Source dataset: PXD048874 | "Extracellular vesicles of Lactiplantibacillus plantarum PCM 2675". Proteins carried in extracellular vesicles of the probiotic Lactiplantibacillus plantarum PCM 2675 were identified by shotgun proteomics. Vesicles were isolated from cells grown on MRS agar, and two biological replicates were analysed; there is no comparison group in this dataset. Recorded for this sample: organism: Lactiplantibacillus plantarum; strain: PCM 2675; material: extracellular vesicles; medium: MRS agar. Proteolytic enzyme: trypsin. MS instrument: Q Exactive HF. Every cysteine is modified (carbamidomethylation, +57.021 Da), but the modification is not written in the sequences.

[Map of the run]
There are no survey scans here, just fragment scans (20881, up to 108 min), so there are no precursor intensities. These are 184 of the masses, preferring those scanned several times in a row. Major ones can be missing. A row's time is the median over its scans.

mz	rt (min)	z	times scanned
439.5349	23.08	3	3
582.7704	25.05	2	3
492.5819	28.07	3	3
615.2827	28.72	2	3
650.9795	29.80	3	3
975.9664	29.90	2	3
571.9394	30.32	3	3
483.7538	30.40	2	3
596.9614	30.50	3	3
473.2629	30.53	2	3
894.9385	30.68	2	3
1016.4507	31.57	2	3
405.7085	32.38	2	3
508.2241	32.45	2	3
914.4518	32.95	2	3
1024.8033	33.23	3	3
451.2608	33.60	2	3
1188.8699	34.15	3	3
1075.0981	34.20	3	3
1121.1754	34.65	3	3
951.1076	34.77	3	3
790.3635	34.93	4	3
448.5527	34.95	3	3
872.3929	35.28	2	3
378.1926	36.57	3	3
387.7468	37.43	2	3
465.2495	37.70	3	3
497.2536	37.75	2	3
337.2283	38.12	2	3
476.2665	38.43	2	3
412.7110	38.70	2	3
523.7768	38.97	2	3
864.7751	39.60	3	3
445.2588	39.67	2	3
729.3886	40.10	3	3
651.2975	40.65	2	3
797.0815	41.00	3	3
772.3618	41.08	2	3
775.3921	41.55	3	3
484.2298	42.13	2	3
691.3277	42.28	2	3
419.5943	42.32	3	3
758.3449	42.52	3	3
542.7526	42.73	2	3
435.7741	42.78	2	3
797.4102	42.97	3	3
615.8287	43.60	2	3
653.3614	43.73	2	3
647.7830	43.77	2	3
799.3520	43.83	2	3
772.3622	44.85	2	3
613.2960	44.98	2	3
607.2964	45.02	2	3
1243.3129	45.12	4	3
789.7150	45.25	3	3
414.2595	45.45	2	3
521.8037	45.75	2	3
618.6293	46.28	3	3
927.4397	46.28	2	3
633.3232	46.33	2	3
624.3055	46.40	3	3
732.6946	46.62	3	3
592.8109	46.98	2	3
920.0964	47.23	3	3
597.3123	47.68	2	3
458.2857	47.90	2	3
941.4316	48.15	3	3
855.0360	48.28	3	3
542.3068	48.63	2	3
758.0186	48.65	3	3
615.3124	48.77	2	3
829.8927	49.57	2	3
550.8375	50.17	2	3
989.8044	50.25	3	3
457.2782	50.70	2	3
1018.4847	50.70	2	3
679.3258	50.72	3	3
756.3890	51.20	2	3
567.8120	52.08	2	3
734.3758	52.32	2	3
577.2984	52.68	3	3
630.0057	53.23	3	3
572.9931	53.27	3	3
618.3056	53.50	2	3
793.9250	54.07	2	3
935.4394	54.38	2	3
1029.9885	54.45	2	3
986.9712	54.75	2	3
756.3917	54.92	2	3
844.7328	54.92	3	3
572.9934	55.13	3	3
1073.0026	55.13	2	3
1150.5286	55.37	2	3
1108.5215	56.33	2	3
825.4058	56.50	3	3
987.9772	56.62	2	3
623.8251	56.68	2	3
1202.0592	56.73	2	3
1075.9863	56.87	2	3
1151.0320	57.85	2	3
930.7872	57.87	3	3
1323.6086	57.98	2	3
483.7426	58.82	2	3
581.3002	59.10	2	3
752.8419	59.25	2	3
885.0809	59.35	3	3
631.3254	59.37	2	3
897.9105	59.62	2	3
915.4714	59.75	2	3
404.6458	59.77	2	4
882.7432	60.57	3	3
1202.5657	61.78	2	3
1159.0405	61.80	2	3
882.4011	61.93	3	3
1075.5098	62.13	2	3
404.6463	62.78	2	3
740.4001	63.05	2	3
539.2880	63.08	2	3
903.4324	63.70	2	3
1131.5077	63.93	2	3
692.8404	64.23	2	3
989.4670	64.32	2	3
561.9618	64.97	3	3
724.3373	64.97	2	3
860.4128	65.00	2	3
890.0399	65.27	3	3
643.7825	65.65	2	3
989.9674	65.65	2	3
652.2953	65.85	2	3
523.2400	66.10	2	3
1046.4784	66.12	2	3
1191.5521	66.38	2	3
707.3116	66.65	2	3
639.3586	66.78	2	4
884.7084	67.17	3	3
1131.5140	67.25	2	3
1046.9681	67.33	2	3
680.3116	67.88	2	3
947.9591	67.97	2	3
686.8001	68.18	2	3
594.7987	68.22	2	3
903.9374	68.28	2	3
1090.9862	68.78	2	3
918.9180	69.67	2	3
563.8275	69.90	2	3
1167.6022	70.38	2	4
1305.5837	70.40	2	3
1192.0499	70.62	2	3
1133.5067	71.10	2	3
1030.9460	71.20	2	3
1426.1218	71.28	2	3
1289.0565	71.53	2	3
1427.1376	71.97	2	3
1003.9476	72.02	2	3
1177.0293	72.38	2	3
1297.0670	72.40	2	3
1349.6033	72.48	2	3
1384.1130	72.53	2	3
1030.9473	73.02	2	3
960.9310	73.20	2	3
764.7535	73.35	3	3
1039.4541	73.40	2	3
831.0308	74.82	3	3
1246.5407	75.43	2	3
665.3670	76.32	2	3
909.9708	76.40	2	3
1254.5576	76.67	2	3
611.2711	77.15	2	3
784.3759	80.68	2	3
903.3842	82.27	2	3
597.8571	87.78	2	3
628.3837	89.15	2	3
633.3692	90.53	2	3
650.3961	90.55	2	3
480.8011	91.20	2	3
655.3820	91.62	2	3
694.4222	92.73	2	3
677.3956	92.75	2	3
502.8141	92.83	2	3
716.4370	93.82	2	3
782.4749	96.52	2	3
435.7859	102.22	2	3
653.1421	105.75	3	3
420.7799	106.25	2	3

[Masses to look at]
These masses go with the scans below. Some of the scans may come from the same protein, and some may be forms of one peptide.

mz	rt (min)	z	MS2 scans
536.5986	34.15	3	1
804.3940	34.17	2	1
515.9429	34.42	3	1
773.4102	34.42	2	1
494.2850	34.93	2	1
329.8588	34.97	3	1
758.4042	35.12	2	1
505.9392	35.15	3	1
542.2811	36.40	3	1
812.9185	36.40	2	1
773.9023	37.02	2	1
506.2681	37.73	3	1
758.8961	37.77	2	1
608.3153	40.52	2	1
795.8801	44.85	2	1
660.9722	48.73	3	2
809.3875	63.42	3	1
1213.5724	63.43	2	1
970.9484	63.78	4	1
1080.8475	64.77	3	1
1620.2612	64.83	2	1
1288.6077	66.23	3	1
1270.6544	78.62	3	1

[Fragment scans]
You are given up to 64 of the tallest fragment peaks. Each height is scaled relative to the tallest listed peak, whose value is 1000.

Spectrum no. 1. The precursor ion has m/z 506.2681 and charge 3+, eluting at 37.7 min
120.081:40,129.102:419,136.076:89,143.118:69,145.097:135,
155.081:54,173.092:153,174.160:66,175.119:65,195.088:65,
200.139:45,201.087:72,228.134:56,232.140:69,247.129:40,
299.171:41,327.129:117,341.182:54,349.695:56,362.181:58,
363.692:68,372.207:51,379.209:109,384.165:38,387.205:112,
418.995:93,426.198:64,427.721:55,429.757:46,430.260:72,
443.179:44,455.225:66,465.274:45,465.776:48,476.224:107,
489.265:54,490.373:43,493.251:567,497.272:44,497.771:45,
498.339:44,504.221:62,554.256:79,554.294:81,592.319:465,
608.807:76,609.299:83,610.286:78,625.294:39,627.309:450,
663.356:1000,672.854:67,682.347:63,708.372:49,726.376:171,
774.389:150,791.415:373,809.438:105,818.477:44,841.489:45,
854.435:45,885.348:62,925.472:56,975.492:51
Peptide: TAKPDNVQAVNFGR
Probability correct: 99%
Protein: Mucus-binding protein, LPXTG-motif cell wall anchor (lp_1643, F9UP14, Lactiplantibacillus plantarum) (or a close relative)
Peak annotations:
120.081,F immonium
145.097,a2
155.081,b2-H2O
173.092,b2
175.119,y1
200.139,internal AK
228.134,internal VQ
232.140,y2
247.129,y4²⁺
299.171,internal VQA
327.129,internal PDN
341.182,internal KPD
362.181,y3-NH3
363.692,b7²⁺
379.209,y3
426.198,internal PDNV
427.721,b8²⁺
455.225,internal KPDN
476.224,y4-NH3
493.251,y4
554.256,internal PDNVQ
592.319,y5
608.807,y11²⁺
609.299,b6-H2O
610.286,b6-NH3
625.294,internal PDNVQA
627.309,b6
663.356,y6
672.854,y12²⁺
708.372,y13²⁺
726.376,b7
774.389,y7-NH3
791.415,y7
854.435,b8
925.472,b9

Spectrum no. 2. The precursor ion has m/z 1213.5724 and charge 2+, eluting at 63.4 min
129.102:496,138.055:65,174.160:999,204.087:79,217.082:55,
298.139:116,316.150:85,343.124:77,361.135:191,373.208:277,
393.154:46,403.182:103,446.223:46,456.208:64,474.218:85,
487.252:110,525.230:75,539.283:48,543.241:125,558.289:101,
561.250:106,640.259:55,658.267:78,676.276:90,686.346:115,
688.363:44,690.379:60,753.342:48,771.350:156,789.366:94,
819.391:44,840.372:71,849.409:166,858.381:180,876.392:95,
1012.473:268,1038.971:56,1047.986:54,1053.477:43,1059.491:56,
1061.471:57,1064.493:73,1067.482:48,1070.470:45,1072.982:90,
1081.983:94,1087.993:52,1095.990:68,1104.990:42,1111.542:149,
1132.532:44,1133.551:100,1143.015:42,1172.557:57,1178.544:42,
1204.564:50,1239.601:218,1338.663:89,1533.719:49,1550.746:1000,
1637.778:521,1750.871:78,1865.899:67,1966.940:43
Peptide: DTVSGTDLSPDVQVYYQANPEK
Probability correct: 99%
Protein: Mucus-binding protein, LPXTG-motif cell wall anchor (lp_1643, F9UP14, Lactiplantibacillus plantarum)
Peak annotations:
129.102,y1-H2O
217.082,b2
298.139,b3-H2O
316.150,b3
361.135,internal SGTD
373.208,y3
403.182,b4
487.252,y4
539.283,internal PDVQV
543.241,b6-H2O
558.289,y5
561.250,b6
658.267,b7-H2O
676.276,b7
686.346,y6
771.350,b8-H2O
789.366,b8
819.391,y14²⁺
849.409,y7
858.381,b9-H2O
876.392,b9
1012.473,y8
1070.470,b11-H2O
1111.542,y9
1204.564,precursor-H2O²⁺
1239.601,y10
1338.663,y11
1533.719,y13-NH3
1550.746,y13
1637.778,y14
1750.871,y15
1865.899,y16
1966.940,y17

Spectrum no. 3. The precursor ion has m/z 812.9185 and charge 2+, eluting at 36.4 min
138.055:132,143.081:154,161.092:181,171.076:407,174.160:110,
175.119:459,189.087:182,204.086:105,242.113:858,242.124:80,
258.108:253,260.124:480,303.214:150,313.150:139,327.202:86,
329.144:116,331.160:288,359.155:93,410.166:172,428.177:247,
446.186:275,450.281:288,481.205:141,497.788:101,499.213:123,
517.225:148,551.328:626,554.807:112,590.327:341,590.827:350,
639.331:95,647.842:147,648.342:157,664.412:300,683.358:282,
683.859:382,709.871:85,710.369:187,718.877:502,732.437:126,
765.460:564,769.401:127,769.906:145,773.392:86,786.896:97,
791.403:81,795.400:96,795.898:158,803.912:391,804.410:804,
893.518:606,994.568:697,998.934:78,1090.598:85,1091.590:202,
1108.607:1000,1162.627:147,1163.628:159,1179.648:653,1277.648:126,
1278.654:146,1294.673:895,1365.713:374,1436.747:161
Peptide: STAADANTQTITFKR
Probability correct: 99%
Protein: Mucus-binding protein, LPXTG-motif cell wall anchor (lp_1643, F9UP14, Lactiplantibacillus plantarum)
Peak annotations:
143.081,internal AA
161.092,a2
171.076,b2-H2O
175.119,y1
189.087,b2
242.113,b3-H2O
258.108,internal AAD
260.124,b3
303.214,y2
313.150,b4-H2O
329.144,internal AADA
331.160,b4
359.155,internal TAAD
428.177,b5-H2O
446.186,b5
450.281,y3
497.788,y8²⁺
499.213,b6-H2O
517.225,b6
551.328,y4
554.807,y9²⁺
590.327,y10²⁺
590.827,y10²⁺ 13C
639.331,y11-NH3²⁺
647.842,y11²⁺
648.342,y11²⁺ 13C
664.412,y5
683.358,y12²⁺
683.859,y12²⁺ 13C
709.871,y13-H2O²⁺
710.369,y13-NH3²⁺
718.877,y13²⁺
765.460,y6
769.401,y14²⁺
769.906,y14²⁺ 13C
803.912,precursor-H2O²⁺
804.410,precursor-NH3²⁺
893.518,y7
994.568,y8
1090.598,y9-H2O
1091.590,y9-NH3
1108.607,y9
1162.627,y10-NH3
1163.628,y10-NH3 13C
1179.648,y10
1277.648,y11-NH3
1278.654,y11-NH3 13C
1294.673,y11
1365.713,y12
1436.747,y13

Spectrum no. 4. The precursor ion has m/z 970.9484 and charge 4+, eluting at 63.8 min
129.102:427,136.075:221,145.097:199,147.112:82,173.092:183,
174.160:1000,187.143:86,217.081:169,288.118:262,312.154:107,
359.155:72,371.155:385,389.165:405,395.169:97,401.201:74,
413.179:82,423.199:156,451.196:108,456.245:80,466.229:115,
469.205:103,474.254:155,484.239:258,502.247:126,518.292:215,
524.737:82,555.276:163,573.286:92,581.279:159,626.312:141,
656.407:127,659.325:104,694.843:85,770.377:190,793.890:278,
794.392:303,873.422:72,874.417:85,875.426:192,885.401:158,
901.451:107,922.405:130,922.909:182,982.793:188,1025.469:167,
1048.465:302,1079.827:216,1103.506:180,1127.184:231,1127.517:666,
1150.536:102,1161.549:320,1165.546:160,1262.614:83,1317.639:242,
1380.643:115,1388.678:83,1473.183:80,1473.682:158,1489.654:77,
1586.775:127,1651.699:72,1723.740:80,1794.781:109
Peptide: TADTIAAYENAGYQLYRDDYPTAGVIYDHDGSVQK
Probability correct: 90%
Protein: Mucus-binding protein, LPXTG-motif cell wall anchor (lp_1643, F9UP14, Lactiplantibacillus plantarum)
Peak annotations:
129.102,y1-H2O
136.075,Y immonium
145.097,a2
147.112,y1
173.092,b2
217.081,internal DT
288.118,b3
359.155,internal DGSV
371.155,b4-H2O
389.165,b4
401.201,internal ADTI
474.254,a5
484.239,b5-H2O
502.247,b5
518.292,y5
524.737,y9²⁺
555.276,b6-H2O
573.286,b6
581.279,y10²⁺
626.312,b7-H2O
659.325,y12²⁺
694.843,y13²⁺
770.377,y7
793.890,y15²⁺
794.392,y15²⁺ 13C
875.426,y16²⁺
885.401,y8
1025.469,y27³⁺
1048.465,y9
1079.827,y28³⁺
1103.506,y29³⁺
1127.184,y30³⁺
1127.517,y30³⁺ 13C
1161.549,y10
1317.639,y12
1380.643,y24²⁺
1388.678,y13
1473.183,y26²⁺
1473.682,y26²⁺ 13C
1586.775,y15

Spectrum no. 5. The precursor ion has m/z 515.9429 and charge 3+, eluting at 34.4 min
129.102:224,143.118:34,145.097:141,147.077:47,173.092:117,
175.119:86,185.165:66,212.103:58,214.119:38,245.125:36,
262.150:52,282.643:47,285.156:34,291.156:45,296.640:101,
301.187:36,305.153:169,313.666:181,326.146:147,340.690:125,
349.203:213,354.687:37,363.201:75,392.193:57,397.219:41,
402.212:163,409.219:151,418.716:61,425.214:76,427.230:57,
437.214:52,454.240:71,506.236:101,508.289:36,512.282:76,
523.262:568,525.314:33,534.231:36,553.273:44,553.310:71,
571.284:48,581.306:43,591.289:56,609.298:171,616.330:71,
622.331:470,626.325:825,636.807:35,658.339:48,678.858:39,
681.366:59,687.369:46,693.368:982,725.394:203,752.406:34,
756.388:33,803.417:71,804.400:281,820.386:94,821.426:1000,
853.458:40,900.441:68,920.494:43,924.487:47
Peptide: TAKPNNVQAVNFSR
Probability correct: 99%
Protein: Mucus-binding protein, LPXTG-motif cell wall anchor (lp_1643, F9UP14, Lactiplantibacillus plantarum)
Peak annotations:
145.097,a2
173.092,b2
175.119,y1
212.103,internal PN
214.119,internal NV
245.125,y2-NH3
262.150,y2
285.156,internal AVN
301.187,b3
305.153,b6-NH3²⁺
313.666,b6²⁺
326.146,internal PNN
354.687,b7-NH3²⁺
363.201,b7²⁺
392.193,y3-NH3
402.212,y7-H2O²⁺
409.219,y3
418.716,b8-NH3²⁺
425.214,internal PNNV
427.230,b8²⁺
454.240,internal KPNN
506.236,y4-NH3
512.282,b5
523.262,y4
553.273,internal PNNVQ
609.298,b6-NH3
622.331,y5
626.325,b6
678.858,y12-NH3²⁺
687.369,y12²⁺
693.368,y6
725.394,b7
803.417,y7-H2O
804.400,y7-NH3
821.426,y7
853.458,b8
920.494,y8
924.487,b9

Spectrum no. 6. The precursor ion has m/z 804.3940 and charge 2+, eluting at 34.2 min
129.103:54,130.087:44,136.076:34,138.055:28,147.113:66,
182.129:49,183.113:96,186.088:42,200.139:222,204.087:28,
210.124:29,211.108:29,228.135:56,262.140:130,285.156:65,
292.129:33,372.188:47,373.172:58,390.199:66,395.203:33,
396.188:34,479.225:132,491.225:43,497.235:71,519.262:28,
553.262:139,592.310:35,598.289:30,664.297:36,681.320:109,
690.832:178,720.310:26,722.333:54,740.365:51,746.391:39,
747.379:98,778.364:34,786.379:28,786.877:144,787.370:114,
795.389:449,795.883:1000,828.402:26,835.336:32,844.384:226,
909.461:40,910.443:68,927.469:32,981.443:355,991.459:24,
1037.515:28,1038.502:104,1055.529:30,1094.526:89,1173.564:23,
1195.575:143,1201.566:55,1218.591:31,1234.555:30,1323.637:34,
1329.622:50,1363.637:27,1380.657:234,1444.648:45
Peptide: QVGQTIHYQYQDK
Probability correct: 99%
Protein: Mucus-binding protein, LPXTG-motif cell wall anchor (lp_1643, F9UP14, Lactiplantibacillus plantarum)
Peak annotations:
129.103,y1-H2O
130.087,y1-NH3
136.076,Y immonium
147.113,y1
186.088,internal GQ
200.139,a2
210.124,b2-H2O
211.108,b2-NH3
228.135,b2
262.140,y2
285.156,b3
292.129,internal YQ
372.188,y3-H2O
373.172,y3-NH3
390.199,y3
395.203,b4-H2O
396.188,b4-NH3
491.225,y7²⁺
497.235,b5-NH3
519.262,b9-H2O²⁺
553.262,y4
598.289,y9²⁺
664.297,y5-NH3
681.320,y5
690.832,y11²⁺
722.333,b12-H2O²⁺
740.365,y12²⁺
746.391,b7-H2O
747.379,b7-NH3
795.389,precursor-H2O²⁺
795.883,precursor-NH3²⁺
844.384,y6
909.461,b8-H2O
910.443,b8-NH3
927.469,b8
981.443,y7
1037.515,b9-H2O
1038.502,b9-NH3
1055.529,b9
1094.526,y8
1195.575,y9
1201.566,b10-NH3
1218.591,b10
1323.637,y10
1329.622,b11-NH3
1363.637,y11-NH3
1380.657,y11
1444.648,b12-NH3

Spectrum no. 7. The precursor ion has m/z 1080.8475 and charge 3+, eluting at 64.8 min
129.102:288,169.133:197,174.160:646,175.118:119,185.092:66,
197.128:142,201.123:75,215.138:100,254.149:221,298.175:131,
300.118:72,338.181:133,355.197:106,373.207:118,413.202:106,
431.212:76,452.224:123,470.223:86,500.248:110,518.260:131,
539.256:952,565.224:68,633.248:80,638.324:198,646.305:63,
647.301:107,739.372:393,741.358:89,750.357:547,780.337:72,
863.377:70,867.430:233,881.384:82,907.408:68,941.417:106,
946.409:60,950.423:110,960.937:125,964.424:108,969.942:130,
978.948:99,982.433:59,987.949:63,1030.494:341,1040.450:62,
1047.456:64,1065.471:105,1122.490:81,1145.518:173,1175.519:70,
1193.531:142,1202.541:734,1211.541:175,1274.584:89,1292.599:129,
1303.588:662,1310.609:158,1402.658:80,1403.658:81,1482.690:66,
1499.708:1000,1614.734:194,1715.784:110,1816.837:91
Peptide: ATVTYEDTTTGAVLTTDPVTGDYQTVSNYR picked at isotope +1
Probability correct: 99%
Protein: Mucus-binding protein, LPXTG-motif cell wall anchor (lp_1643, F9UP14, Lactiplantibacillus plantarum)
Peak annotations:
169.133,internal PV-CO
175.118,y1
197.128,internal PV
201.123,internal TV
215.138,internal LT
254.149,b3-H2O
298.175,internal PVT
338.181,y2
355.197,b4-H2O
373.207,b4
413.202,internal TDPV
431.212,internal LTTD
452.224,y3
470.223,internal PVTGD
518.260,b5-H2O
539.256,y4
638.324,y5
647.301,b6-H2O
739.372,y6
741.358,y13-H2O²⁺
750.357,y13²⁺
780.337,b7
863.377,b8-H2O
867.430,y7
881.384,b8
964.424,b9-H2O
982.433,b9
1030.494,y8
1065.471,b10-H2O
1122.490,b11-H2O
1145.518,y9
1193.531,b12-H2O
1202.541,y10
1211.541,b12
1292.599,b13-H2O
1303.588,y11
1310.609,b13
1402.658,y12
1403.658,y12 13C
1482.690,y13-NH3
1499.708,y13
1614.734,y14
1715.784,y15
1816.837,y16

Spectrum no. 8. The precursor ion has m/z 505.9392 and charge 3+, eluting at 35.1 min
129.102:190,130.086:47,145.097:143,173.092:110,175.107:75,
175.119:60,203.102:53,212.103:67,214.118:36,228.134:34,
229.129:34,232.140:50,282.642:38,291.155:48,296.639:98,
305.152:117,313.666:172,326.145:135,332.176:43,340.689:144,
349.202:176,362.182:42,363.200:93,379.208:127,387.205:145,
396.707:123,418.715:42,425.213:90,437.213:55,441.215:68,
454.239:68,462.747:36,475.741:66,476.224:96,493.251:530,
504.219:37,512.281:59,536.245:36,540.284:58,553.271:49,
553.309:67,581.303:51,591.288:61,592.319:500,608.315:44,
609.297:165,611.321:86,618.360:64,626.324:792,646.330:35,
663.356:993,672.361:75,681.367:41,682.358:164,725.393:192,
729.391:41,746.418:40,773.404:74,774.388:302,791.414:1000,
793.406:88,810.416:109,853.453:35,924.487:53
Peptide: TAKPNNVQAVNFGR
Probability correct: 99%
Protein: Mucus-binding protein, LPXTG-motif cell wall anchor (lp_1643, F9UP14, Lactiplantibacillus plantarum)
Peak annotations:
145.097,a2
173.092,b2
175.119,y1
212.103,internal PN
214.118,internal NV
228.134,internal VQ
232.140,y2
305.152,b6-NH3²⁺
313.666,b6²⁺
326.145,internal PNN
362.182,y3-NH3
363.200,b7²⁺
379.208,y3
418.715,b8-NH3²⁺
425.213,internal PNNV
454.239,b9-NH3²⁺
462.747,b9²⁺
476.224,y4-NH3
493.251,y4
512.281,b5
553.271,internal PNNVQ
592.319,y5
608.315,y11²⁺
609.297,b6-NH3
626.324,b6
646.330,y6-NH3
663.356,y6
672.361,y12²⁺
725.393,b7
774.388,y7-NH3
791.414,y7
853.453,b8
924.487,b9
Further peaks fit a co-eluting peptide: TTQAAVM(+15.99)FK [z=2] - b2 203.102, y3 441.215, y4 540.284, y5 611.321, y6 682.358, y7 810.416

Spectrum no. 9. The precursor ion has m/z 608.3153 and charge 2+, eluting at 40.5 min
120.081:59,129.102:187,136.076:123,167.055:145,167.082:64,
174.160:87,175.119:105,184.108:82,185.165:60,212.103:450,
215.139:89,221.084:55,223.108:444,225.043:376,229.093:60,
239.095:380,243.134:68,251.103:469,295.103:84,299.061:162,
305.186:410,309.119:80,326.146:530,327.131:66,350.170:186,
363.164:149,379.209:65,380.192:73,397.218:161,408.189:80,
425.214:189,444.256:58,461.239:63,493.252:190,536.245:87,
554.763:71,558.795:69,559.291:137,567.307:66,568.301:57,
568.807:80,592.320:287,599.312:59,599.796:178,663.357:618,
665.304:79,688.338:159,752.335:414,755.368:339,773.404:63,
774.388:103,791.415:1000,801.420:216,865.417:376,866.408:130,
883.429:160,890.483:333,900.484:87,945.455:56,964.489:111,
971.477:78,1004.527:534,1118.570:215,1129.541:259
Compared with scan 8, the neutral mass is about 300.18 Da lighter. Recurring here: scan 8's y1, y3, y4, y5, y6 and y7. Moved by the same mass: scan 8's b5 to 212.103 (b2 here), b6 to 326.146 (b3 here), b7 to 425.214 (b4 here).
Peptide: PNNVQAVNFGR
Probability correct: 99%
Protein: Mucus-binding protein, LPXTG-motif cell wall anchor (lp_1643, F9UP14, Lactiplantibacillus plantarum)
Peak annotations:
120.081,F immonium
175.119,y1
184.108,a2
212.103,b2
229.093,internal NN
309.119,b3-NH3
326.146,b3
379.209,y3
397.218,a4
408.189,b4-NH3
425.214,b4
493.252,y4
536.245,b5-NH3
592.320,y5
599.312,precursor-H2O²⁺
599.796,precursor-NH3²⁺
663.357,y6
774.388,y7-NH3
791.415,y7
890.483,y8
1004.527,y9
1118.570,y10

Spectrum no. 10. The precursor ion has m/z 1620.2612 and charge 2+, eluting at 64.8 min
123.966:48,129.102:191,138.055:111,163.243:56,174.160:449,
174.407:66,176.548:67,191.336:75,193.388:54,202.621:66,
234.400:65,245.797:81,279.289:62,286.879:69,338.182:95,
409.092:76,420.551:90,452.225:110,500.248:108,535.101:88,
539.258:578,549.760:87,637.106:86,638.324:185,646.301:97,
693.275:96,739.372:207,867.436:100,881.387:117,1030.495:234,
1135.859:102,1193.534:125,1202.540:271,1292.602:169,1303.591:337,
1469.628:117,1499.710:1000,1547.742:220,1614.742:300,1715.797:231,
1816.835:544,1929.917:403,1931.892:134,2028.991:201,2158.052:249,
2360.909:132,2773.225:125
Peptide: ATVTYEDTTTGAVLTTDPVTGDYQTVSNYR
Probability correct: 99%
Protein: Mucus-binding protein, LPXTG-motif cell wall anchor (lp_1643, F9UP14, Lactiplantibacillus plantarum)
Peak annotations:
338.182,y2
452.225,y3
539.258,y4
638.324,y5
739.372,y6
867.436,y7
881.387,b8
1030.495,y8
1193.534,b12-H2O
1202.540,y10
1292.602,b13-H2O
1303.591,y11
1499.710,y13
1614.742,y14
1715.797,y15
1816.835,y16
1929.917,y17
2028.991,y18

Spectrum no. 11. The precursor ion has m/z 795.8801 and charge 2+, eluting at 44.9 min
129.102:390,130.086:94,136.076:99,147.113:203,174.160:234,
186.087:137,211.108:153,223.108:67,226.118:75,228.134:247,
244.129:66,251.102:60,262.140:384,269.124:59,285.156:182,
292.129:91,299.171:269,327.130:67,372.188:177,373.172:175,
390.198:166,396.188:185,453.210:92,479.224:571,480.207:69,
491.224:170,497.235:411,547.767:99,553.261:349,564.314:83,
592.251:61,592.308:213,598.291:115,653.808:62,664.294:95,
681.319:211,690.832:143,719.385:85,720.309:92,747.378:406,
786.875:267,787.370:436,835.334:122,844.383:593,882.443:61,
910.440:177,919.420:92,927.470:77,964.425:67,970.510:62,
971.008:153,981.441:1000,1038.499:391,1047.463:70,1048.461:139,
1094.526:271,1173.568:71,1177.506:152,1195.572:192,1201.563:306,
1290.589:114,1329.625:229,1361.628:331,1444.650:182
Against scan 6, the neutral mass is about 17.03 Da lighter. Shared peaks include that scan's y5, y6, y7, y7²⁺, y8, y9, y9²⁺ and y11²⁺. Shifted by that mass: scan 6's b2 to 211.108, b8 to 910.440, b9 to 1038.499, b10 to 1201.563.
Peptide: (-17.03)-QVGQTIHYQYQDK
Probability correct: 99%
Protein: Mucus-binding protein, LPXTG-motif cell wall anchor (lp_1643, F9UP14, Lactiplantibacillus plantarum)
Peak annotations:
129.102,y1-H2O
130.086,y1-NH3
136.076,Y immonium
147.113,y1
186.087,internal GQ
211.108,b2
244.129,y2-H2O
251.102,b3-NH3
262.140,y2
285.156,internal VGQ
292.129,internal YQ
372.188,y3-H2O
373.172,y3-NH3
390.198,y3
396.188,b4
479.224,b5-H2O
480.207,b5-NH3
491.224,y7²⁺
497.235,b5
547.767,y8²⁺
553.261,y4
592.251,internal HYQY
592.308,b6-H2O
598.291,y9²⁺
653.808,y10-NH3²⁺
664.294,y5-NH3
681.319,y5
690.832,y11²⁺
719.385,a7
747.378,b7
786.875,precursor-H2O²⁺
787.370,precursor-NH3²⁺
844.383,y6
882.443,a8
910.440,b8
964.425,y7-NH3
981.441,y7
1038.499,b9
1094.526,y8
1173.568,a10
1195.572,y9
1201.563,b10
1329.625,b11
1444.650,b12

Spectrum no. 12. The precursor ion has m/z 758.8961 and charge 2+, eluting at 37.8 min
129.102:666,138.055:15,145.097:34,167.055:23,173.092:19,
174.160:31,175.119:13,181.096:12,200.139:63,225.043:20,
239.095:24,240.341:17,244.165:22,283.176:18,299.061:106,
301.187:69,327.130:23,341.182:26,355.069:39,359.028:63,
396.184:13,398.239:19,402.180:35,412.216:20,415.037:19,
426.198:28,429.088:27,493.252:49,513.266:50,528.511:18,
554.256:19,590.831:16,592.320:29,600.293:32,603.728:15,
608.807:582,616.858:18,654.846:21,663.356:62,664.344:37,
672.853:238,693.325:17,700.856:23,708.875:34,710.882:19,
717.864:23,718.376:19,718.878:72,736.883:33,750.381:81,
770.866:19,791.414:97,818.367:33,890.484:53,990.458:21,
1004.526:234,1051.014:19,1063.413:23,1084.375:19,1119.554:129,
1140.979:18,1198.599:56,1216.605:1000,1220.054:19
Same neutral mass as scan 1, in a different charge state and at about the same time. Shared peaks include that scan's b2, y1, y4, y5, y6, y7, y11²⁺ and y12²⁺.
Peptide: TAKPDNVQAVNFGR
Probability correct: 99%
Protein: Mucus-binding protein, LPXTG-motif cell wall anchor (lp_1643, F9UP14, Lactiplantibacillus plantarum) (or a close relative)
Peak annotations:
145.097,a2
173.092,b2
175.119,y1
200.139,internal AK
283.176,b3-H2O
301.187,b3
327.130,internal PDN
341.182,internal KPD
398.239,b4
412.216,internal AKPD
426.198,internal PDNV
493.252,y4
513.266,b5
554.256,internal PDNVQ
592.320,y5
600.293,y11-NH3²⁺
608.807,y11²⁺
663.356,y6
664.344,y12-NH3²⁺
672.853,y12²⁺
750.381,precursor-NH3²⁺
791.414,y7
890.484,y8
1004.526,y9
1119.554,y10
1198.599,y11-H2O
1216.605,y11

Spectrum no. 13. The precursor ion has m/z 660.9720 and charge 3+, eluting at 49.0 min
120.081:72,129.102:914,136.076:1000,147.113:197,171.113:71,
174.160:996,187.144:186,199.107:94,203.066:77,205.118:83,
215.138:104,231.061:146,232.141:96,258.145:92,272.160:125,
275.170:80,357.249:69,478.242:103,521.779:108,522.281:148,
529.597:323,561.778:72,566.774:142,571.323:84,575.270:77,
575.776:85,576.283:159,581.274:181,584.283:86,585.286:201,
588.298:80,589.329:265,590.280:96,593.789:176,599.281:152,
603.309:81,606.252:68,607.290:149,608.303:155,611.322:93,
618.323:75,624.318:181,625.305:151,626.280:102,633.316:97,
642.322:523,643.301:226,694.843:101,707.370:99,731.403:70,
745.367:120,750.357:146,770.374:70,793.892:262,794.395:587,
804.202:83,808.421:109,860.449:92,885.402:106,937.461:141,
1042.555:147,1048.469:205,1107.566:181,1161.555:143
Peptide: DDYPTAGVIYDHDGSVQK picked at isotope +1
Probability correct: 99%
Protein: Mucus-binding protein, LPXTG-motif cell wall anchor (lp_1643, F9UP14, Lactiplantibacillus plantarum)
Peak annotations:
129.102,y1-H2O
136.076,Y immonium
147.113,y1
203.066,a2
231.061,b2
258.145,y2-NH3
275.170,y2
529.597,y15³⁺
581.274,y10²⁺
633.316,y6
694.843,y13²⁺
745.367,y14²⁺
770.374,y7
793.892,y15²⁺
794.395,y15²⁺ 13C
885.402,y8
1048.469,y9
1161.555,y10

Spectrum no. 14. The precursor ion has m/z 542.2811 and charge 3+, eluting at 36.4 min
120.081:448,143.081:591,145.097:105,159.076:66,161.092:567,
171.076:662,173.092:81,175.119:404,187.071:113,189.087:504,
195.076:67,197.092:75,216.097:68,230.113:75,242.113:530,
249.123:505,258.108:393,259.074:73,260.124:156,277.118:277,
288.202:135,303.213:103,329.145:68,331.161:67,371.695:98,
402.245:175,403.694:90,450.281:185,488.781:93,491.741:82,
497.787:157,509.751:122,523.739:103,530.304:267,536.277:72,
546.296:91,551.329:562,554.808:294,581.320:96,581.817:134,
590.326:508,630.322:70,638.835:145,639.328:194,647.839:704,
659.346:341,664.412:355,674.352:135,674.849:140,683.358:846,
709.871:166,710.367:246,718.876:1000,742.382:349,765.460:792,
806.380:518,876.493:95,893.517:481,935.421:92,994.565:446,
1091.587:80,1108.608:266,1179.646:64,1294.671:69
Same neutral mass as scan 3, at another charge and at about the same time. Shared peaks include that scan's y9, y9²⁺, y10, y10²⁺, y11, y11²⁺, y12²⁺ and y13²⁺.
Peptide: STAADANTQTITFKR
Probability correct: 99%
Protein: Mucus-binding protein, LPXTG-motif cell wall anchor (lp_1643, F9UP14, Lactiplantibacillus plantarum)
Peak annotations:
120.081,F immonium
143.081,internal AA
145.097,internal TA-CO
159.076,internal AD-CO
161.092,a2
171.076,b2-H2O
173.092,internal TA
175.119,y1
187.071,internal AD
189.087,b2
216.097,internal NT
230.113,internal TQ
242.113,b3-H2O
249.123,internal TF
258.108,internal AAD
260.124,b3
303.213,y2
329.145,internal AADA
331.161,b4
450.281,y3
488.781,y8-H2O²⁺
497.787,y8²⁺
536.277,precursor-H2O³⁺
546.296,y9-NH3²⁺
551.329,y4
554.808,y9²⁺
581.320,y10-H2O²⁺
581.817,y10-NH3²⁺
590.326,y10²⁺
638.835,y11-H2O²⁺
639.328,y11-NH3²⁺
647.839,y11²⁺
664.412,y5
674.352,y12-H2O²⁺
674.849,y12-NH3²⁺
683.358,y12²⁺
709.871,y13-H2O²⁺
710.367,y13-NH3²⁺
718.876,y13²⁺
765.460,y6
876.493,y7-NH3
893.517,y7
994.565,y8
1091.587,y9-NH3
1108.608,y9
1179.646,y10
1294.671,y11
Further peaks fit a co-eluting peptide: FEM(+15.99)EQNLR [z=2] - b2 277.118, y2 288.202, y3 402.245, y4 530.304, y5 659.346, y6 806.380, y7 935.421

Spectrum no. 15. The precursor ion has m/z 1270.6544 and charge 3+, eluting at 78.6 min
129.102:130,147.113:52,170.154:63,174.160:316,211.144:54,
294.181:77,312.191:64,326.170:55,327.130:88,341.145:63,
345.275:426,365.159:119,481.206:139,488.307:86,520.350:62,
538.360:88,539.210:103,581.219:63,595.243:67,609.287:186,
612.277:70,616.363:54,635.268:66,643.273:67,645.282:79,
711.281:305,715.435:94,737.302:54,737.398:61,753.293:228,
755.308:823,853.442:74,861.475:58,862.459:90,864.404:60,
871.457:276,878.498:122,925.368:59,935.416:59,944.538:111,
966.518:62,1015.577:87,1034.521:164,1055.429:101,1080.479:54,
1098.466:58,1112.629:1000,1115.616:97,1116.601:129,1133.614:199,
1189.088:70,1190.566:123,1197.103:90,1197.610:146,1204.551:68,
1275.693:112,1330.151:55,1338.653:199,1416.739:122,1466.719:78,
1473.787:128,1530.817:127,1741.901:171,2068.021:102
Peptide: LLPLTPENPGTPGEPIDPDNPNGPTYPAGTAVQDLIK picked at isotope +1
Probability correct: 90%
Protein: Mucus-binding protein, LPXTG-motif cell wall anchor (lp_1643, F9UP14, Lactiplantibacillus plantarum)
Peak annotations:
129.102,y1-H2O
147.113,y1
211.144,internal LP
294.181,internal PLT-H2O
312.191,internal PLT
326.170,internal PID
327.130,internal PDN
341.145,internal PEN
488.307,y4
520.350,b5-H2O
538.360,b5
595.243,internal PDNPNG
609.287,internal PGEPID
616.363,y5
715.435,y6
737.398,y14²⁺
861.475,b8-NH3
862.459,y17-H2O²⁺
871.457,y17²⁺
878.498,b8
944.538,y9
1015.577,y10
1034.521,y20²⁺
1112.629,y11
1115.616,b11-H2O
1116.601,b11-NH3
1133.614,b11
1197.103,y23²⁺
1197.610,y23²⁺ 13C
1275.693,y12
1330.151,y26-NH3²⁺
1338.653,y26²⁺
1416.739,b14
1473.787,y14
1530.817,y15
1741.901,b17
2068.021,b20

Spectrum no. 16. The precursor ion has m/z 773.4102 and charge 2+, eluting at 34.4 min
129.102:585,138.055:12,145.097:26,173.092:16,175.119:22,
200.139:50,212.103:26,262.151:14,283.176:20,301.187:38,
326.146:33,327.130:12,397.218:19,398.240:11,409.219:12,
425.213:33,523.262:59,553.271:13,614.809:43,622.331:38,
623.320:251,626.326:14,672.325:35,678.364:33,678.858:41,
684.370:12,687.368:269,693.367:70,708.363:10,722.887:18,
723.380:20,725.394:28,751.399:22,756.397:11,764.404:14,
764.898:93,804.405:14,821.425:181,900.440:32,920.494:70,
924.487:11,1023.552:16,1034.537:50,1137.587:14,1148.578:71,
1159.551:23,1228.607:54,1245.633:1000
Same neutral mass as scan 5, at another charge and at about the same time. Shared peaks include scan 5's y2, y3, y4, y5, y6, y7, y8 and y12²⁺.
Peptide: TAKPNNVQAVNFSR
Probability correct: 99%
Protein: Mucus-binding protein, LPXTG-motif cell wall anchor (lp_1643, F9UP14, Lactiplantibacillus plantarum)
Peak annotations:
145.097,a2
173.092,b2
175.119,y1
200.139,internal AK
212.103,internal PN
262.151,y2
283.176,b3-H2O
301.187,b3
326.146,internal PNN
398.240,b4
409.219,y3
425.213,internal PNNV
523.262,y4
553.271,internal PNNVQ
614.809,y11-NH3²⁺
622.331,y5
623.320,y11²⁺
626.326,b6
678.364,y12-H2O²⁺
678.858,y12-NH3²⁺
687.368,y12²⁺
693.367,y6
708.363,b7-NH3
722.887,y13²⁺
725.394,b7
764.404,precursor-H2O²⁺
764.898,precursor-NH3²⁺
804.405,y7-NH3
821.425,y7
920.494,y8
924.487,b9
1023.552,b10
1034.537,y9
1148.578,y10
1228.607,y11-NH3
1245.633,y11

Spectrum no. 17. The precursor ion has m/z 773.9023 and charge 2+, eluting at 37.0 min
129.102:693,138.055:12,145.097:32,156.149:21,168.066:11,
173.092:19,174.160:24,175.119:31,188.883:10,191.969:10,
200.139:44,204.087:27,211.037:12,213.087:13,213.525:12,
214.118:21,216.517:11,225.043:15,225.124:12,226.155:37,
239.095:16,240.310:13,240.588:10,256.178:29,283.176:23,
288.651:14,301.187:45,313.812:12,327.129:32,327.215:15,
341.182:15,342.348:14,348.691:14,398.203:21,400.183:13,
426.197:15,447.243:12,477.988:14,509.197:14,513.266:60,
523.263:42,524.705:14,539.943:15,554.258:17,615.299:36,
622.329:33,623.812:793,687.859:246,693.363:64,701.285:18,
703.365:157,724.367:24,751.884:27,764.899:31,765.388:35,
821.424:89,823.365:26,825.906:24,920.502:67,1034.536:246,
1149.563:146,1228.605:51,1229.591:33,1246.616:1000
Compared with scan 5, this peptide measures about 0.98 Da heavier. The peaks in common include scan 5's b2, b3, y1, y4, y5, y6, y7 and y8. Shifted by that mass, divided by the ion's charge: scan 5's b5 to 513.266, y12²⁺ to 687.859.
Peptide: TAKPN(+0.98)NVQAVNFSR
Probability correct: 99%
Protein: Mucus-binding protein, LPXTG-motif cell wall anchor (lp_1643, F9UP14, Lactiplantibacillus plantarum)
Peak annotations:
145.097,a2
173.092,b2
175.119,y1
200.139,internal AK
213.087,internal PN(+0.98)
214.118,internal NV
226.155,internal KP
283.176,b3-H2O
301.187,b3
327.129,internal PN(+0.98)N
341.182,internal KPN(+0.98)
426.197,internal PN(+0.98)NV
513.266,b5
523.263,y4
554.258,internal PN(+0.98)NVQ
615.299,y11-NH3²⁺
622.329,y5
623.812,y11²⁺
687.859,y12²⁺
693.363,y6
764.899,precursor-H2O²⁺
765.388,precursor-NH3²⁺
821.424,y7
920.502,y8
1034.536,y9
1149.563,y10
1228.605,y11-H2O
1229.591,y11-NH3
1246.616,y11

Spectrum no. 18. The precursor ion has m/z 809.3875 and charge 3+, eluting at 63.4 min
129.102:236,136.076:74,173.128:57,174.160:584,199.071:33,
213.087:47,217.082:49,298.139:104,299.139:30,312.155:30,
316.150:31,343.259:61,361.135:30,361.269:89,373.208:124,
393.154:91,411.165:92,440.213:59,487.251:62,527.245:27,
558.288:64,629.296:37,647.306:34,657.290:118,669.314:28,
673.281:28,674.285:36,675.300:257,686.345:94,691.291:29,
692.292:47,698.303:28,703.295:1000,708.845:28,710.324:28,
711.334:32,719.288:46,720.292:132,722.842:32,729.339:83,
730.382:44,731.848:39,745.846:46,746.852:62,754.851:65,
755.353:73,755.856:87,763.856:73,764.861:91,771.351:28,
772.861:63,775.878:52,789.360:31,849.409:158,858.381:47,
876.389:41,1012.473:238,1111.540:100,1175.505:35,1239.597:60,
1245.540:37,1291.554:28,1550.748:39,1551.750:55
Same neutral mass as scan 2, at another charge and at about the same time. Shared peaks include scan 2's y4, y5, y6, y7, y8, y9, y10 and y13.
Peptide: DTVSGTDLSPDVQVYYQANPEK
Probability correct: 99%
Protein: Mucus-binding protein, LPXTG-motif cell wall anchor (lp_1643, F9UP14, Lactiplantibacillus plantarum)
Peak annotations:
129.102,y1-H2O
136.076,Y immonium
199.071,b2-H2O
217.082,b2
298.139,b3-H2O
312.155,internal PDV
316.150,b3
361.135,internal SGTD
373.208,y3
440.213,internal PDVQ
487.251,y4
558.288,y5
669.314,y6-NH3
686.345,y6
771.351,b8-H2O
775.878,y13²⁺
789.360,b8
849.409,y7
858.381,b9-H2O
876.389,b9
1012.473,y8
1111.540,y9
1239.597,y10
1550.748,y13
1551.750,y13 13C

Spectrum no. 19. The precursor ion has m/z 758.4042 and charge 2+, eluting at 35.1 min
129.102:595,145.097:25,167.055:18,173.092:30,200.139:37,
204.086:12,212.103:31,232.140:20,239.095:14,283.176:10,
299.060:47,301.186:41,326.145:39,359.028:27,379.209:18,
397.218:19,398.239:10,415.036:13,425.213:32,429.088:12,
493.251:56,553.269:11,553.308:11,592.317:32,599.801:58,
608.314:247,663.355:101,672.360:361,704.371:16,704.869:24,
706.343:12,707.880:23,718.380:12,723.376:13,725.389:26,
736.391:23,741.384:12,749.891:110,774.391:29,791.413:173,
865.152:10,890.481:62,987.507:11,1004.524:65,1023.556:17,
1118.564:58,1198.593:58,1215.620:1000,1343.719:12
Same neutral mass as scan 8, at another charge and at about the same time. Shared peaks include scan 8's y2, y3, y4, y5, y6, y7, y11²⁺ and y12²⁺.
Peptide: TAKPNNVQAVNFGR
Probability correct: 99%
Protein: Mucus-binding protein, LPXTG-motif cell wall anchor (lp_1643, F9UP14, Lactiplantibacillus plantarum)
Peak annotations:
145.097,a2
173.092,b2
200.139,internal AK
212.103,internal PN
232.140,y2
283.176,b3-H2O
301.186,b3
326.145,internal PNN
379.209,y3
398.239,b4
425.213,internal PNNV
493.251,y4
553.269,internal PNNVQ
592.317,y5
599.801,y11-NH3²⁺
608.314,y11²⁺
663.355,y6
672.360,y12²⁺
707.880,y13²⁺
725.389,b7
749.891,precursor-NH3²⁺
774.391,y7-NH3
791.413,y7
890.481,y8
987.507,y9-NH3
1004.524,y9
1023.556,b10
1118.564,y10
1198.593,y11-NH3
1215.620,y11
1343.719,y12

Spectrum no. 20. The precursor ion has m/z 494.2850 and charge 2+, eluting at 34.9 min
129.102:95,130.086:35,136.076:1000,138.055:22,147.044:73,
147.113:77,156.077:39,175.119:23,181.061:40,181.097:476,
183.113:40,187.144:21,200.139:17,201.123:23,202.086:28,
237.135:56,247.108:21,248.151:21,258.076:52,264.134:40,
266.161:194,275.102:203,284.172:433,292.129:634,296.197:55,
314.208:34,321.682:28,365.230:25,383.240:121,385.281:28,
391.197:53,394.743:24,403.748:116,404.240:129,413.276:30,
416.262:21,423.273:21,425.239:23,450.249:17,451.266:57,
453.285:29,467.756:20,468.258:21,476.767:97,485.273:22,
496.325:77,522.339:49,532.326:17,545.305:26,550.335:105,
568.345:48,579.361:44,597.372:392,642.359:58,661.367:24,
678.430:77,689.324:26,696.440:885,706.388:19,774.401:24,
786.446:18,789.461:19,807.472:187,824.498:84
Peptide: YQVTLVHK
Probability correct: 99%
Protein: Mucus-binding protein, LPXTG-motif cell wall anchor (lp_1643, F9UP14, Lactiplantibacillus plantarum)
Peak annotations:
129.102,y1-H2O
130.086,y1-NH3
136.076,Y immonium
147.113,y1
183.113,internal VT-H2O
201.123,internal VT
237.135,internal VH
264.134,a2
266.161,y2-H2O
275.102,b2-NH3
284.172,y2
292.129,b2
296.197,internal VTL-H2O
314.208,internal VTL
365.230,y3-H2O
383.240,y3
391.197,b3
403.748,y7-H2O²⁺
404.240,y7-NH3²⁺
413.276,internal VTLV
451.266,internal TLVH
496.325,y4
579.361,y5-H2O
597.372,y5
678.430,y6-H2O
696.440,y6
807.472,y7-NH3
824.498,y7

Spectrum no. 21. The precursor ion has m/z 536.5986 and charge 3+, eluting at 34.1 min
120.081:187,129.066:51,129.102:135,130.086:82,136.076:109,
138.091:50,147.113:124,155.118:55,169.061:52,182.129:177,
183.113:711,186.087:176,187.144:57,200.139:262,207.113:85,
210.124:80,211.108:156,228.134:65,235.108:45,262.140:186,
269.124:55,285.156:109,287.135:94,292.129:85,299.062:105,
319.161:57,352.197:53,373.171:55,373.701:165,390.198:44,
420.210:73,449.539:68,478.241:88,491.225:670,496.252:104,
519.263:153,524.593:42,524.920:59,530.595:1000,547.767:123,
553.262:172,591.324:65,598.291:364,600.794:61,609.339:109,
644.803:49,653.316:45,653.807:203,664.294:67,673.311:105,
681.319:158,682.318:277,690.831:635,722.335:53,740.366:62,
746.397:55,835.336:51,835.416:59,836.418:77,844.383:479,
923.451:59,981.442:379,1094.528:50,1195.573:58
Same neutral mass as scan 6, at another charge and at about the same time. Recurring here: scan 6's y6, y7, y7²⁺, y8, y9, y9²⁺, y11²⁺ and y12²⁺.
Peptide: QVGQTIHYQYQDK
Probability correct: 99%
Protein: Mucus-binding protein, LPXTG-motif cell wall anchor (lp_1643, F9UP14, Lactiplantibacillus plantarum)
Peak annotations:
129.102,y1-H2O
130.086,y1-NH3
136.076,Y immonium
147.113,y1
186.087,internal GQ
200.139,a2
210.124,b2-H2O
211.108,b2-NH3
228.134,b2
262.140,y2
269.124,internal GQT-H2O
285.156,b3
287.135,internal GQT
292.129,internal YQ
352.197,internal TIH
373.171,y3-NH3
373.701,b7-H2O²⁺
390.198,y3
491.225,y7²⁺
496.252,b5-H2O
519.263,b9-H2O²⁺
530.595,precursor-H2O³⁺
547.767,y8²⁺
553.262,y4
598.291,y9²⁺
600.794,b10-H2O²⁺
609.339,b6-H2O
653.316,y10-H2O²⁺
653.807,y10-NH3²⁺
664.294,y5-NH3
681.319,y5
682.318,y11-NH3²⁺
690.831,y11²⁺
722.335,b12-H2O²⁺
740.366,y12²⁺
746.397,b7-H2O
844.383,y6
981.442,y7
1094.528,y8
1195.573,y9

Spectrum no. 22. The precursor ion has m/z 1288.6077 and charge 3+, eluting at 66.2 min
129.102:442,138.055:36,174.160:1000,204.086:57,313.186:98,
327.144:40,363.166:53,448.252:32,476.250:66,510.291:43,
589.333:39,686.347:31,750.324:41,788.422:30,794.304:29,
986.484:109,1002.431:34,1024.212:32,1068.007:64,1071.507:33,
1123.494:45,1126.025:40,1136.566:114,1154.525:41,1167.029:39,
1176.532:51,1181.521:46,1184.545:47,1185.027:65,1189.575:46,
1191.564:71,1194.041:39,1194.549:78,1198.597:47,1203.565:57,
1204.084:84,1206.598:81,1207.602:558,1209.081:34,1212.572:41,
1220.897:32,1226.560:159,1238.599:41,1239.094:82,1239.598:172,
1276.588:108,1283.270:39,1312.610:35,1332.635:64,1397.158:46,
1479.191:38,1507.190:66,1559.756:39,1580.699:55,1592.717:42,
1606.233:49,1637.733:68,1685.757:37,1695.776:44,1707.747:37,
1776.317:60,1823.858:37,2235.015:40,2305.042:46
Peptide: IAQYLNM(+15.99)GYELVSDDYPTSGAVFDKDGSTQAYTVK picked at isotope +1
Probability correct: 90%
Protein: Mucus-binding protein, LPXTG-motif cell wall anchor (lp_1643, F9UP14, Lactiplantibacillus plantarum)
Peak annotations:
129.102,y1-H2O
313.186,b3
448.252,a4
476.250,b4
510.291,y4
589.333,b5
686.347,b6-NH3
986.484,y19²⁺
1068.007,y20²⁺
1181.521,b10-H2O
1226.560,y23²⁺
1312.610,b11
1332.635,y25²⁺
1397.158,y26²⁺
1507.190,y28²⁺
1580.699,y29²⁺
1637.733,y30²⁺
1685.757,y31-NH3²⁺
2305.042,b21

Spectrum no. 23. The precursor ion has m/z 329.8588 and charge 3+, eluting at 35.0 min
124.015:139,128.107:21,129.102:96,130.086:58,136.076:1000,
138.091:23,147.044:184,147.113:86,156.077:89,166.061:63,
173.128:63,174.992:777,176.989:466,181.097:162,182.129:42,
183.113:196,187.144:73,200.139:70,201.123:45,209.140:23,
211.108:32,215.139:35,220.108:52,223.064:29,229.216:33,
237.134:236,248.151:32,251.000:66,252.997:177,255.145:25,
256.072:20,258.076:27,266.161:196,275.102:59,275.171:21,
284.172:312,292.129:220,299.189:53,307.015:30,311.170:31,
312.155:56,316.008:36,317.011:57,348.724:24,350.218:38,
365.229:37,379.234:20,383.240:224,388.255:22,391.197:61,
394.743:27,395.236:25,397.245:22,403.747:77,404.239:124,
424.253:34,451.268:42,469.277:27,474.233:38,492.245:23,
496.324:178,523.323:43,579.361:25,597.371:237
The same neutral mass as scan 20, at another charge and at about the same time. Shared peaks include scan 20's b2, b3, y1, y2, y3, y4 and y5.
Peptide: YQVTLVHK
Probability correct: 99%
Protein: Mucus-binding protein, LPXTG-motif cell wall anchor (lp_1643, F9UP14, Lactiplantibacillus plantarum)
Peak annotations:
129.102,y1-H2O
130.086,y1-NH3
136.076,Y immonium
147.113,y1
173.128,internal VT-CO
183.113,internal VT-H2O
187.144,internal TL-CO
201.123,internal VT
209.140,internal VH-CO
215.139,internal TL
237.134,internal VH
266.161,y2-H2O
275.102,b2-NH3
284.172,y2
292.129,b2
299.189,y5²⁺
348.724,y6²⁺
350.218,internal LVH
365.229,y3-H2O
383.240,y3
391.197,b3
403.747,y7-H2O²⁺
404.239,y7-NH3²⁺
451.268,internal TLVH
474.233,b4-H2O
492.245,b4
496.324,y4
579.361,y5-H2O
597.371,y5

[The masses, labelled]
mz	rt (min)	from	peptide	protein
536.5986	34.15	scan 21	QVGQTIHYQYQDK	Mucus-binding protein, LPXTG-motif cell wall anchor (F9UP14)
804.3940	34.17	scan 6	QVGQTIHYQYQDK	Mucus-binding protein, LPXTG-motif cell wall anchor (F9UP14)
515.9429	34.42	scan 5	TAKPNNVQAVNFSR	Mucus-binding protein, LPXTG-motif cell wall anchor (F9UP14)
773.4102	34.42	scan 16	TAKPNNVQAVNFSR	Mucus-binding protein, LPXTG-motif cell wall anchor (F9UP14)
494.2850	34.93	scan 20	YQVTLVHK	Mucus-binding protein, LPXTG-motif cell wall anchor (F9UP14)
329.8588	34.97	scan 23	YQVTLVHK	Mucus-binding protein, LPXTG-motif cell wall anchor (F9UP14)
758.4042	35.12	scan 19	TAKPNNVQAVNFGR	Mucus-binding protein, LPXTG-motif cell wall anchor (F9UP14)
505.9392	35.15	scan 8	TAKPNNVQAVNFGR	Mucus-binding protein, LPXTG-motif cell wall anchor (F9UP14)
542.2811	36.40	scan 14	STAADANTQTITFKR	Mucus-binding protein, LPXTG-motif cell wall anchor (F9UP14)
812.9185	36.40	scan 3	STAADANTQTITFKR	Mucus-binding protein, LPXTG-motif cell wall anchor (F9UP14)
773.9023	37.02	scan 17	TAKPN(+0.98)NVQAVNFSR	Mucus-binding protein, LPXTG-motif cell wall anchor (F9UP14)
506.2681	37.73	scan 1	TAKPDNVQAVNFGR	Mucus-binding protein, LPXTG-motif cell wall anchor (F9UP14) (or a close relative)
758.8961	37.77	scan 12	TAKPDNVQAVNFGR	Mucus-binding protein, LPXTG-motif cell wall anchor (F9UP14) (or a close relative)
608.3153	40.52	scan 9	PNNVQAVNFGR	Mucus-binding protein, LPXTG-motif cell wall anchor (F9UP14)
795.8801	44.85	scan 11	(-17.03)-QVGQTIHYQYQDK	Mucus-binding protein, LPXTG-motif cell wall anchor (F9UP14)
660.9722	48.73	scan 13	DDYPTAGVIYDHDGSVQK picked at isotope +1	Mucus-binding protein, LPXTG-motif cell wall anchor (F9UP14)
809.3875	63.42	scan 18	DTVSGTDLSPDVQVYYQANPEK	Mucus-binding protein, LPXTG-motif cell wall anchor (F9UP14)
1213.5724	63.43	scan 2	DTVSGTDLSPDVQVYYQANPEK	Mucus-binding protein, LPXTG-motif cell wall anchor (F9UP14)
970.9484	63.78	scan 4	TADTIAAYENAGYQLYRDDYPTAGVIYDHDGSVQK	Mucus-binding protein, LPXTG-motif cell wall anchor (F9UP14)
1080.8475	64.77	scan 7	ATVTYEDTTTGAVLTTDPVTGDYQTVSNYR picked at isotope +1	Mucus-binding protein, LPXTG-motif cell wall anchor (F9UP14)
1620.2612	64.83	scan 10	ATVTYEDTTTGAVLTTDPVTGDYQTVSNYR	Mucus-binding protein, LPXTG-motif cell wall anchor (F9UP14)
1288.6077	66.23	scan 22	IAQYLNM(+15.99)GYELVSDDYPTSGAVFDKDGSTQAYTVK picked at isotope +1	Mucus-binding protein, LPXTG-motif cell wall anchor (F9UP14)
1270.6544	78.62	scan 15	LLPLTPENPGTPGEPIDPDNPNGPTYPAGTAVQDLIK picked at isotope +1	Mucus-binding protein, LPXTG-motif cell wall anchor (F9UP14)

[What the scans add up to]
- Scans 1, 2, 3, 4, 5, 6, 7, 8, 9, 10, 11, 12, 13, 14, 15, 16, 17, 18, 19, 20, 21, 22 and 23: 13 peptides of Mucus-binding protein, LPXTG-motif cell wall anchor (lp_1643, F9UP14, Lactiplantibacillus plantarum). These scans cover residues 934-941, 993-1006, 1107-1141, 1201-1214, 1263-1314, 1319-1353 and 1358-1422 of its 2219 residues. 1 of the peptides could also come from a close relative.